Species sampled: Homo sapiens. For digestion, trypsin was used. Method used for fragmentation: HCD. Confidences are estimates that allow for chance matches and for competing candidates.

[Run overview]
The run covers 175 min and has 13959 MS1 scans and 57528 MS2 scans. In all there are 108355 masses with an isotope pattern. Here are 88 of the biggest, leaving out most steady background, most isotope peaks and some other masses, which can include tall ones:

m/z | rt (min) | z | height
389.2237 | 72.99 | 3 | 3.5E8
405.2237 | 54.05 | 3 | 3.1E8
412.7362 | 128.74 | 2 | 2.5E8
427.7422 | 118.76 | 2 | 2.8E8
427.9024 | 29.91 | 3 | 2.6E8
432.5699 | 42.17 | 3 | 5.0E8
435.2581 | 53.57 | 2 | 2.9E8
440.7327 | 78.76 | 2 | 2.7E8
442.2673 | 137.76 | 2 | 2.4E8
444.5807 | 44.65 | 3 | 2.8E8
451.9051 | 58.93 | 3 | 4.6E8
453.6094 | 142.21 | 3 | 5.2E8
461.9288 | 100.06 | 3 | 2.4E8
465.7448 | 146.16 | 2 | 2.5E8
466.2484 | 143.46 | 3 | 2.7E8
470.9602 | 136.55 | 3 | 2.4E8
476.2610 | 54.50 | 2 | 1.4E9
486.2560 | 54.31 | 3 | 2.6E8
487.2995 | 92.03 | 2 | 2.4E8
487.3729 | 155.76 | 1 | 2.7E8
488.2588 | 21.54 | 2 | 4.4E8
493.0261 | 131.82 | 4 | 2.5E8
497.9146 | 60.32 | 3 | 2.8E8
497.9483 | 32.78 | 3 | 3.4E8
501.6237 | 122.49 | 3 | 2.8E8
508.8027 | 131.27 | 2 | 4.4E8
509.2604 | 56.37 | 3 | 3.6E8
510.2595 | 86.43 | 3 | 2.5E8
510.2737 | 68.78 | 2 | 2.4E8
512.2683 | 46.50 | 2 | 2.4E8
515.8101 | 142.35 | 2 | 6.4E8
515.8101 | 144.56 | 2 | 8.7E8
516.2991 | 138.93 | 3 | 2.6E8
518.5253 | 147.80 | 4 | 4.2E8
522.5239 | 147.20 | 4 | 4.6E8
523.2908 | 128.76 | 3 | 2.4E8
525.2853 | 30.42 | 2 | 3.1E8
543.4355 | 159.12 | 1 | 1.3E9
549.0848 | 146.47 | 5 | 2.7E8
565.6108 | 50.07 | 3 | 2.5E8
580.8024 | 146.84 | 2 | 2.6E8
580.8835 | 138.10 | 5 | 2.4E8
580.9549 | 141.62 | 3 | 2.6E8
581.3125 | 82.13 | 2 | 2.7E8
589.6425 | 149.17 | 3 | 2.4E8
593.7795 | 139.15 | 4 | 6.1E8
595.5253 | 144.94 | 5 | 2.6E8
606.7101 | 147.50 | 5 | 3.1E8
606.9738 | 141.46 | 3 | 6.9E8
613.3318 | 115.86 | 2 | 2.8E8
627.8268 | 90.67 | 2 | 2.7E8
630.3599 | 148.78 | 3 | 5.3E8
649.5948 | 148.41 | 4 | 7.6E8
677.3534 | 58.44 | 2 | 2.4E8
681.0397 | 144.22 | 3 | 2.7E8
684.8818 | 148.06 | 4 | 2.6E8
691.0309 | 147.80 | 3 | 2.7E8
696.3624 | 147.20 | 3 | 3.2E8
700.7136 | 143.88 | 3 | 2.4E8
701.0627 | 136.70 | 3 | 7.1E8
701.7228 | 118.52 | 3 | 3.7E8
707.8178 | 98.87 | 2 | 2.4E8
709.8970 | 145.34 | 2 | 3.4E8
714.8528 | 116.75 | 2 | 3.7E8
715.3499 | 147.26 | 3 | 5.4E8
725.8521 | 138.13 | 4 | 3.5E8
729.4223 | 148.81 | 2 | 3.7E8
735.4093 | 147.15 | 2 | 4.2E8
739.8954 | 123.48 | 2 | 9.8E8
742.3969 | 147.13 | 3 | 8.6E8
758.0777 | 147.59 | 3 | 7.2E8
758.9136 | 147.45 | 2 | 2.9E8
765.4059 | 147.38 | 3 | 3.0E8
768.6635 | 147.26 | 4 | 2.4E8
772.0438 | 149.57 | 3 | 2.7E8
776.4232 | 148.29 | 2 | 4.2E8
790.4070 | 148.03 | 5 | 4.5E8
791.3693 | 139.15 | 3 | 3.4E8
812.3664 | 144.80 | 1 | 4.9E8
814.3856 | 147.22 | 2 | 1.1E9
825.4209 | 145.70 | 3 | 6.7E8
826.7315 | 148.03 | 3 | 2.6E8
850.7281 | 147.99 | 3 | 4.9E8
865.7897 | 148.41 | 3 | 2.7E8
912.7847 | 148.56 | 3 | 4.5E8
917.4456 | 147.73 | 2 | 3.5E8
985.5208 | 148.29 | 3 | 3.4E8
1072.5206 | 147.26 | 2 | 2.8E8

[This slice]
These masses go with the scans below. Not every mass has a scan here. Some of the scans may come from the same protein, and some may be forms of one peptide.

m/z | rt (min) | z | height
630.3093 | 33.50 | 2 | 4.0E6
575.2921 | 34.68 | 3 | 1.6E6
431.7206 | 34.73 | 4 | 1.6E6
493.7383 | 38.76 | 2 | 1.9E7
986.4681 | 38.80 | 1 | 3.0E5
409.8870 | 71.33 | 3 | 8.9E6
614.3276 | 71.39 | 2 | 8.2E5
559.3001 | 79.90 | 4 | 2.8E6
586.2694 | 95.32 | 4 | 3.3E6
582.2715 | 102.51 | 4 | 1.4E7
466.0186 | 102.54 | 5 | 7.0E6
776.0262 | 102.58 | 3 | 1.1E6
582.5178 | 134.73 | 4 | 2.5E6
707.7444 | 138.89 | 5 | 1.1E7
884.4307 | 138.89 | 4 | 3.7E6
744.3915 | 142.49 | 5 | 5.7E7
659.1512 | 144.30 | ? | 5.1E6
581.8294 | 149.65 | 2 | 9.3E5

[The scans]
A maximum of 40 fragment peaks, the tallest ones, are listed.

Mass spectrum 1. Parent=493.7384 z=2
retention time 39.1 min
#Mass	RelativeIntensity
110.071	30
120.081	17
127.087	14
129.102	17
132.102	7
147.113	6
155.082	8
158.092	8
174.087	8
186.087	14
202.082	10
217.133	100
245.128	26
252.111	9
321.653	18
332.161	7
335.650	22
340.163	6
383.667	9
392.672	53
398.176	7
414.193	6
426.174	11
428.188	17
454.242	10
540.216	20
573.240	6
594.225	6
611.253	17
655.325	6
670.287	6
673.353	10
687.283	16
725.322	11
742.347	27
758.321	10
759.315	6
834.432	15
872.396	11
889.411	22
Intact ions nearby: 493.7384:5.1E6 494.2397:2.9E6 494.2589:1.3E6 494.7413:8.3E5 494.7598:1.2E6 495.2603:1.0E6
Peak assignments:
| m/z | ion |
|---|---|
| 110.071 | immonium H |
| 120.081 | immonium F |
| 132.102 | y1 |
| 158.092 | internal-NA-CO |
| 174.087 | internal-SN-CO |
| 186.087 | internal-NA |
| 202.082 | internal-SN |
| 217.133 | a2 |
| 245.128 | b2 |
| 252.111 | internal-HN |
| 332.161 | b3 |
| 335.650 | b6++ |
| 383.667 | b7-H2O++ |
| 392.672 | b7++ |
| 426.174 | internal-SNSH |
| 428.188 | b8++ |
| 454.242 | y4 |
| 655.325 | y6 |
| 670.287 | b6 |
| 725.322 | y7-NH3 |
| 742.347 | y7 |
| 872.396 | y8-NH3 |
| 889.411 | y8 |
Possible sequences:
1. PFSNSHNAL (firm)

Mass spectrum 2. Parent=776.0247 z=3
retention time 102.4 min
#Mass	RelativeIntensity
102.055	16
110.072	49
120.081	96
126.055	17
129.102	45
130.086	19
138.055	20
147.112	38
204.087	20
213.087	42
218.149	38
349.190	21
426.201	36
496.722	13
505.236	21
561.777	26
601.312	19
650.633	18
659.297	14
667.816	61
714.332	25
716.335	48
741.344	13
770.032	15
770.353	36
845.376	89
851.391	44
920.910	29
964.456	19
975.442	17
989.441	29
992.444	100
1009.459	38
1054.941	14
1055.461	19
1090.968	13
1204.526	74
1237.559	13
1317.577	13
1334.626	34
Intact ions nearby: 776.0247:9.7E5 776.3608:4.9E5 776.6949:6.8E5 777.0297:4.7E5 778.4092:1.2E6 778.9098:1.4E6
Peak assignments:
| m/z | ion |
|---|---|
| 102.055 | immonium E |
| 110.072 | immonium H |
| 120.081 | immonium F |
| 129.102 | y1-H2O |
| 130.086 | y1-NH3 |
| 147.112 | y1 |
| 213.087 | internal-PD |
| 218.149 | y2 |
| 349.190 | y3 |
| 426.201 | y7++ |
| 496.722 | b8++ |
| 505.236 | y9++ |
| 561.777 | y10++ |
| 601.312 | b5 |
| 667.816 | y12++ |
| 714.332 | y6 |
| 716.335 | b6 |
| 741.344 | y13++ |
| 770.032 | prec-H2O+++ |
| 770.353 | prec-NH3+++ |
| 845.376 | b7 |
| 851.391 | y7 |
| 920.910 | b16++ |
| 964.456 | a8 |
| 989.441 | b17++ |
| 992.444 | b8 |
| 1009.459 | y9 |
| 1204.526 | b10 |
| 1237.559 | y11 |
| 1334.626 | y12 |
Possible sequences:
1. RFPAEDEFPDLSAHNNHMAK (firm)

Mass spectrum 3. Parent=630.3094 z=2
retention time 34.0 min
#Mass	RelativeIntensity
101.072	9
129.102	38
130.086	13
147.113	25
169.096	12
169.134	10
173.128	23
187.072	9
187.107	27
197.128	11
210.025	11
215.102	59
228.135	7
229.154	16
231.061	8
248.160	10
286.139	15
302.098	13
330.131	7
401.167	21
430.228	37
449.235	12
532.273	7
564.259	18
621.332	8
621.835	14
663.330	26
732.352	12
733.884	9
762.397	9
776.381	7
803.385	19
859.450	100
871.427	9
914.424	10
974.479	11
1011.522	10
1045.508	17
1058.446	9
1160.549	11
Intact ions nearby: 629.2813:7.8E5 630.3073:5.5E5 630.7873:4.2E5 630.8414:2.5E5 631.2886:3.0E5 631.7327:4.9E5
Peak assignments:
| m/z | ion |
|---|---|
| 101.072 | immonium Q |
| 129.102 | y1-H2O |
| 130.086 | y1-NH3 |
| 147.113 | y1 |
| 169.134 | internal-PV-CO |
| 187.072 | internal-DA |
| 187.107 | a2 |
| 197.128 | internal-PV |
| 215.102 | b2 |
| 286.139 | b3 |
| 302.098 | internal-DAD |
| 401.167 | b4 |
| 430.228 | y8++ |
| 449.235 | y4 |
| 564.259 | y5 |
| 663.330 | y6 |
| 762.397 | y7 |
| 859.450 | y8 |
| 974.479 | y9 |
| 1045.508 | y10 |
| 1160.549 | y11 |
Possible sequences:
1. VDADPVVDSSQK (firm)

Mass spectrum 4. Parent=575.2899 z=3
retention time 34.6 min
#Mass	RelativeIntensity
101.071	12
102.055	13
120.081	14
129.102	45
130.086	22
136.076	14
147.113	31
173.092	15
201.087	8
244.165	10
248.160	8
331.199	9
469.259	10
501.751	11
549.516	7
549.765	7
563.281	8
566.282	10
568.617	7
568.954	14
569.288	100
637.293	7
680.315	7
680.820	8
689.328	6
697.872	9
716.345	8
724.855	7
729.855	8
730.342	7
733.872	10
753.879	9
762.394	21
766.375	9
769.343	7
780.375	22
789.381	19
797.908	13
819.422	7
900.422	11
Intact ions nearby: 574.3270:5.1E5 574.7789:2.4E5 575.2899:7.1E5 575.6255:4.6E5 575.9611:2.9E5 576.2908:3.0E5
Peak assignments:
| m/z | ion |
|---|---|
| 102.055 | a1 |
| 120.081 | immonium F |
| 129.102 | y1-H2O |
| 130.086 | y1-NH3 |
| 147.113 | y1 |
| 173.092 | a2 |
| 201.087 | b2 |
| 248.160 | y2 |
| 469.259 | y8++ |
| 637.293 | b11-NH3++ |
| 680.315 | b12-H2O++ |
| 680.820 | b12-H2O++ isotope |
| 689.328 | b12++ |
| 697.872 | y12++ |
| 729.855 | b13-H2O++ |
| 730.342 | b13-NH3++ |
| 753.879 | y13-NH3++ |
| 762.394 | y13++ |
| 769.343 | b7-H2O |
| 780.375 | b14-H2O++ |
| 789.381 | b14++ |
| 797.908 | y14++ |
Possible sequences:
1. EAETRAEFAERSVTK (firm)

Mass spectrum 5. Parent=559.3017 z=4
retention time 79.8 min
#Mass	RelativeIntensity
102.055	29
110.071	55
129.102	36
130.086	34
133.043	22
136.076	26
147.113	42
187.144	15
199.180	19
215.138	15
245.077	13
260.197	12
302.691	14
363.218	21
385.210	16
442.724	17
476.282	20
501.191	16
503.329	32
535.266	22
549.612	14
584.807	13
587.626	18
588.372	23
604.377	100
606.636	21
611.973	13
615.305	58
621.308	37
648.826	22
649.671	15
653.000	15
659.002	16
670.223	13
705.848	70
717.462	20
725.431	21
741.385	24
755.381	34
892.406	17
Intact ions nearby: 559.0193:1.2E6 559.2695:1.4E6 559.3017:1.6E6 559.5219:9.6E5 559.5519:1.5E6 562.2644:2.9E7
Peak assignments:
| m/z | ion |
|---|---|
| 110.071 | immonium H |
| 129.102 | y1-H2O |
| 130.086 | y1-NH3 |
| 147.113 | y1 |
| 187.144 | y3++ |
| 215.138 | internal-TI |
| 260.197 | y2 |
| 363.218 | y7++ |
| 385.210 | b6++ |
| 442.724 | b7++ |
| 535.266 | b9++ |
| 549.612 | b15+++ |
| 587.626 | b17+++ |
| 588.372 | y6 |
| 621.308 | b18+++ |
| 648.826 | b12++ |
| 659.002 | b19+++ |
| 705.848 | b13++ |
| 725.431 | y7 |
| 755.381 | b14++ |
Possible sequences:
1. RIMRPDDANVAGNVHGGTILK (firm)

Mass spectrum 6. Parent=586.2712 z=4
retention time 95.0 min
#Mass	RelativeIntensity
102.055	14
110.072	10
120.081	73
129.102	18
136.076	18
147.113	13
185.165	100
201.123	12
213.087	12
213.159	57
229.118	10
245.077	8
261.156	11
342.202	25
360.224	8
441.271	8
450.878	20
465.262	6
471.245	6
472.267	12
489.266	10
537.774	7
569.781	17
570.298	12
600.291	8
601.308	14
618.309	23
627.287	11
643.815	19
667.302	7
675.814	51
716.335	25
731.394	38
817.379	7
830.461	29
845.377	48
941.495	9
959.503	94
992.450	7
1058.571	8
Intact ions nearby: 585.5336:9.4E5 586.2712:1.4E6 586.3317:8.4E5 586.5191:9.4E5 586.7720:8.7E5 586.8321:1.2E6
Compared with scan 2, the neutral mass is about 16.00 Da heavier. Shared peaks include that scan's b5, b6, b7, b8 and y1. Shifted by that mass, divided by the ion's charge: that scan's y12++ to 675.814.
Peak assignments:
| m/z | ion |
|---|---|
| 102.055 | immonium E |
| 110.072 | immonium H |
| 120.081 | immonium F |
| 129.102 | y1-H2O |
| 147.113 | y1 |
| 201.123 | y2-NH3 |
| 450.878 | y12+++ |
| 472.267 | b4 |
| 601.308 | b5 |
| 627.287 | y11++ |
| 643.815 | y12-CH4SO++ |
| 667.302 | y12-NH3++ |
| 675.814 | y12++ |
| 716.335 | b6 |
| 817.379 | a7 |
| 845.377 | b7 |
| 992.450 | b8 |
Possible sequences:
1. RFPAEDEFPDLSAHNNHM(ox)AK (fair)
2. RFPAEDEFP(ox)DLSAHNNHMAK (speculative)

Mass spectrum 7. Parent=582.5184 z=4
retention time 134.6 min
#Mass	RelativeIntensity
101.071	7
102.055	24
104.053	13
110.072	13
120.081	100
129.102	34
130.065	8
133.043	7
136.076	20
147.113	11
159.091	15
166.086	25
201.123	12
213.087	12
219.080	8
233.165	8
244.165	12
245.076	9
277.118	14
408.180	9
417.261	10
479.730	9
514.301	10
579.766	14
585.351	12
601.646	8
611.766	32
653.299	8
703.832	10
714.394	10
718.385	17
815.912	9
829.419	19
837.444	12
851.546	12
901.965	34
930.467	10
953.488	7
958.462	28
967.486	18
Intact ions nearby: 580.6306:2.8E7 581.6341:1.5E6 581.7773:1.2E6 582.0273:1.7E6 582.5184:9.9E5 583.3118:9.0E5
Peak assignments:
| m/z | ion |
|---|---|
| 102.055 | immonium E |
| 104.053 | immonium M |
| 110.072 | immonium H |
| 120.081 | immonium F |
| 219.080 | y2-H2O |
| 408.180 | y11+++ |
| 417.261 | b3 |
| 479.730 | b8++ |
| 579.766 | y11-CH4SO++ |
| 585.351 | b5 |
| 611.766 | y11++ |
| 714.394 | b6 |
| 829.419 | b7 |
| 930.467 | a8 |
| 958.462 | b8 |
Possible sequences:
1. LRFPAEDEFPDLSAHNNHM(ox)A (fair)
2. LRFPAEDEFP(ox)DLSAHNNHMA (speculative)

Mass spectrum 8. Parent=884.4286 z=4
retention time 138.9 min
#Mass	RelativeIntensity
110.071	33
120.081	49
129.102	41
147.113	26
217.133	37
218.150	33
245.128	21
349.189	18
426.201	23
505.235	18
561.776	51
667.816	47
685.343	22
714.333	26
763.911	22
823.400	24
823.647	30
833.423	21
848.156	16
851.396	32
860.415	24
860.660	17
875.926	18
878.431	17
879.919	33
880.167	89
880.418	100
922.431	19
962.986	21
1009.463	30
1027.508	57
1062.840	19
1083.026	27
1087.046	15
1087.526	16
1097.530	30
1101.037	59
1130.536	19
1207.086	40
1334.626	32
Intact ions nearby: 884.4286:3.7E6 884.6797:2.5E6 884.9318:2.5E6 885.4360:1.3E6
Compared with scan 2, this peptide measures about 1208.63 Da heavier. Recurring here: scan 2's y6, y7, y7++, y9, y9++, y10++, y12 and y12++. Shifted by that mass, divided by the ion's charge: that scan's b8++ to 1101.037 (b19++ here).
Peak assignments:
| m/z | ion |
|---|---|
| 110.071 | immonium H |
| 120.081 | immonium F |
| 129.102 | y1-H2O |
| 147.113 | y1 |
| 217.133 | a2 |
| 218.150 | y2 |
| 245.128 | b2 |
| 349.189 | y3 |
| 426.201 | y7++ |
| 505.235 | y9++ |
| 561.776 | y10++ |
| 667.816 | y12++ |
| 685.343 | b18+++ |
| 714.333 | y6 |
| 823.400 | y29++++ |
| 823.647 | y29++++ isotope |
| 851.396 | y7 |
| 879.919 | prec-H2O++++ |
| 880.167 | prec-NH3++++ |
| 880.418 | prec-NH3++++ isotope |
| 922.431 | y8 |
| 962.986 | b17++ |
| 1009.463 | y9 |
| 1027.508 | b18++ |
| 1062.840 | b28+++ |
| 1097.530 | y29+++ |
| 1101.037 | b19++ |
| 1207.086 | b21++ |
| 1334.626 | y12 |
Possible sequences:
1. PFSNSHNALKLRFPAEDEFPDLSAHNNHMAK (good)

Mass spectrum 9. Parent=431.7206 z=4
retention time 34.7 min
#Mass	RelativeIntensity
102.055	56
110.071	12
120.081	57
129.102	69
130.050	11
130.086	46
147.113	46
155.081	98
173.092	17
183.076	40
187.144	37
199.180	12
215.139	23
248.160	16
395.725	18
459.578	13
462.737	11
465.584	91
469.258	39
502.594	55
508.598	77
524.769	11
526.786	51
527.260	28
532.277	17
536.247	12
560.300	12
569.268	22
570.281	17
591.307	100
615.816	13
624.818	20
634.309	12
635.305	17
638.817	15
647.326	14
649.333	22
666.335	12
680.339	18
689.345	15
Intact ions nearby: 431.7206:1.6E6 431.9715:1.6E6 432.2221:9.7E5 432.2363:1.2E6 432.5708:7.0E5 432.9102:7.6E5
Same neutral mass as scan 4, at another charge and at about the same time. The peaks in common include scan 4's y1, y2 and y8++.
Peak assignments:
| m/z | ion |
|---|---|
| 102.055 | a1 |
| 120.081 | immonium F |
| 129.102 | y1-H2O |
| 130.086 | y1-NH3 |
| 147.113 | y1 |
| 173.092 | a2 |
| 183.076 | b2-H2O |
| 248.160 | y2 |
| 395.725 | y7++ |
| 465.584 | y12+++ |
| 469.258 | y8++ |
| 508.598 | y13+++ |
| 524.769 | y9-H2O++ |
| 532.277 | y14+++ |
| 569.268 | b5-H2O |
Possible sequences:
1. EAETRAEFAERSVTK (firm)

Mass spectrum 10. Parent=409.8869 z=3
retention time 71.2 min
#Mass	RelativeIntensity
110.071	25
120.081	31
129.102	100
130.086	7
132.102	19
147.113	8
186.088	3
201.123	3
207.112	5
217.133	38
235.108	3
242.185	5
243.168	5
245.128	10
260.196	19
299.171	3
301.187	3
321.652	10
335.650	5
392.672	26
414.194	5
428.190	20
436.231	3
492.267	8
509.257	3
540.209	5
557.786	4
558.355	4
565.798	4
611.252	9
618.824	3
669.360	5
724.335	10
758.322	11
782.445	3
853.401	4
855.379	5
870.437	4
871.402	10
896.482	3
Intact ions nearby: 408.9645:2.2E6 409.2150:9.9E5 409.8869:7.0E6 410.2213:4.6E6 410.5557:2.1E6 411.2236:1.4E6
Compared with scan 1, this peptide measures about 241.18 Da heavier. The peaks in common include scan 1's b2, b6++, b7++, b8++ and y1.
Peak assignments:
| m/z | ion |
|---|---|
| 110.071 | immonium H |
| 120.081 | immonium F |
| 132.102 | y1 |
| 186.088 | internal-NA |
| 207.112 | internal-FS-CO |
| 217.133 | a2 |
| 235.108 | internal-FS |
| 242.185 | y2-H2O |
| 243.168 | y2-NH3 |
| 245.128 | b2 |
| 260.196 | y2 |
| 299.171 | internal-NAL |
| 335.650 | b6++ |
| 392.672 | b7++ |
| 428.190 | b8++ |
| 436.231 | internal-HNAL |
| 492.267 | y9++ |
| 558.355 | y5 |
| 565.798 | y10++ |
| 782.445 | y7 |
| 855.379 | b8 |
Possible sequences:
1. PFSNSHNALKL (firm)

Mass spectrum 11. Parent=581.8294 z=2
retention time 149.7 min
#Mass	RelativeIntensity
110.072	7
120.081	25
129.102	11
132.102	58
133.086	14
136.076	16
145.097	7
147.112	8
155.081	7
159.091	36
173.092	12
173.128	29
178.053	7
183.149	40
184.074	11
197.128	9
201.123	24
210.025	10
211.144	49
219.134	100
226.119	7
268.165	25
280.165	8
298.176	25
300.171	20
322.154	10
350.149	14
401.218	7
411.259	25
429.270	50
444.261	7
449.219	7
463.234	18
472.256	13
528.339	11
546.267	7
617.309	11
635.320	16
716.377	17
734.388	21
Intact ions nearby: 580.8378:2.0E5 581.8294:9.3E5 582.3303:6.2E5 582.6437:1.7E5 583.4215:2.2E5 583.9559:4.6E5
Peak assignments:
| m/z | ion |
|---|---|
| 132.102 | y1 |
| 136.076 | immonium Y |
| 145.097 | a2 |
| 155.081 | b2-H2O |
| 159.091 | immonium W |
| 173.092 | b2 |
| 183.149 | internal-PL-CO |
| 197.128 | internal-VP |
| 201.123 | y2-H2O |
| 211.144 | internal-PL |
| 219.134 | y2 |
| 268.165 | b3-H2O |
| 280.165 | internal-PLS-H2O |
| 298.176 | internal-PLS |
| 300.171 | internal-LW |
| 322.154 | internal-WY-CO |
| 350.149 | internal-WY |
| 401.218 | internal-TLW |
| 411.259 | y4-H2O |
| 429.270 | y4 |
| 444.261 | a4 |
| 449.219 | internal-WYV |
| 463.234 | internal-LWY |
| 472.256 | b4 |
| 528.339 | y5 |
| 617.309 | b5-H2O |
| 635.320 | b5 |
| 716.377 | b6-H2O |
| 734.388 | b6 |
Possible sequences:
1. ATLWYVPLSL (firm)

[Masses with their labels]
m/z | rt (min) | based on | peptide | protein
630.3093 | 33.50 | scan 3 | VDADPVVDSSQK | ACOT7
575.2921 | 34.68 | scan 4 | EAETRAEFAERSVTK | TPM1
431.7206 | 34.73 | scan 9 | EAETRAEFAERSVTK | TPM1
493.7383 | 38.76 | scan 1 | PFSNSHNAL | CKB
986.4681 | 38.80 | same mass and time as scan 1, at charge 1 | PFSNSHNAL | CKB
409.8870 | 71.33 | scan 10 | PFSNSHNALKL | CKB
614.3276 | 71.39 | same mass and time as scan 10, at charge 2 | PFSNSHNALKL | CKB
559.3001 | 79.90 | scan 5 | RIMRPDDANVAGNVHGGTILK | ACOT7
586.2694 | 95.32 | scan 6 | RFPAEDEFPDLSAHNNHM(ox)AK (site uncertain) | CKB
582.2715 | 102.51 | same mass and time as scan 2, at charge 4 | RFPAEDEFPDLSAHNNHMAK | CKB
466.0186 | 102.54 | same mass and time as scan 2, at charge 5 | RFPAEDEFPDLSAHNNHMAK | CKB
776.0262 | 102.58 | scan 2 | RFPAEDEFPDLSAHNNHMAK | CKB
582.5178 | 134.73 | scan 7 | LRFPAEDEFPDLSAHNNHM(ox)A (site uncertain) | CKB
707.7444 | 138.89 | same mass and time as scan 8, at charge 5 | PFSNSHNALKLRFPAEDEFPDLSAHNNHMAK | CKB
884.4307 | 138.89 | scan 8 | PFSNSHNALKLRFPAEDEFPDLSAHNNHMAK | CKB
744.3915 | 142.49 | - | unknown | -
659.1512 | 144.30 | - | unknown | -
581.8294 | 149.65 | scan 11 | ATLWYVPLSL | ACOT7

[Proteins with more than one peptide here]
- Scans 1, 2, 6, 7, 8 and 10: 5 peptides of Creatine kinase B-type (CKB, P12277). These scans cover residues 2-32 of its 381 residues.
- Scans 3, 5 and 11: 3 peptides of Cytosolic acyl coenzyme A thioester hydrolase (ACOT7, O00154). These scans cover residues 58-78, 158-167 and 310-321 of its 380 residues.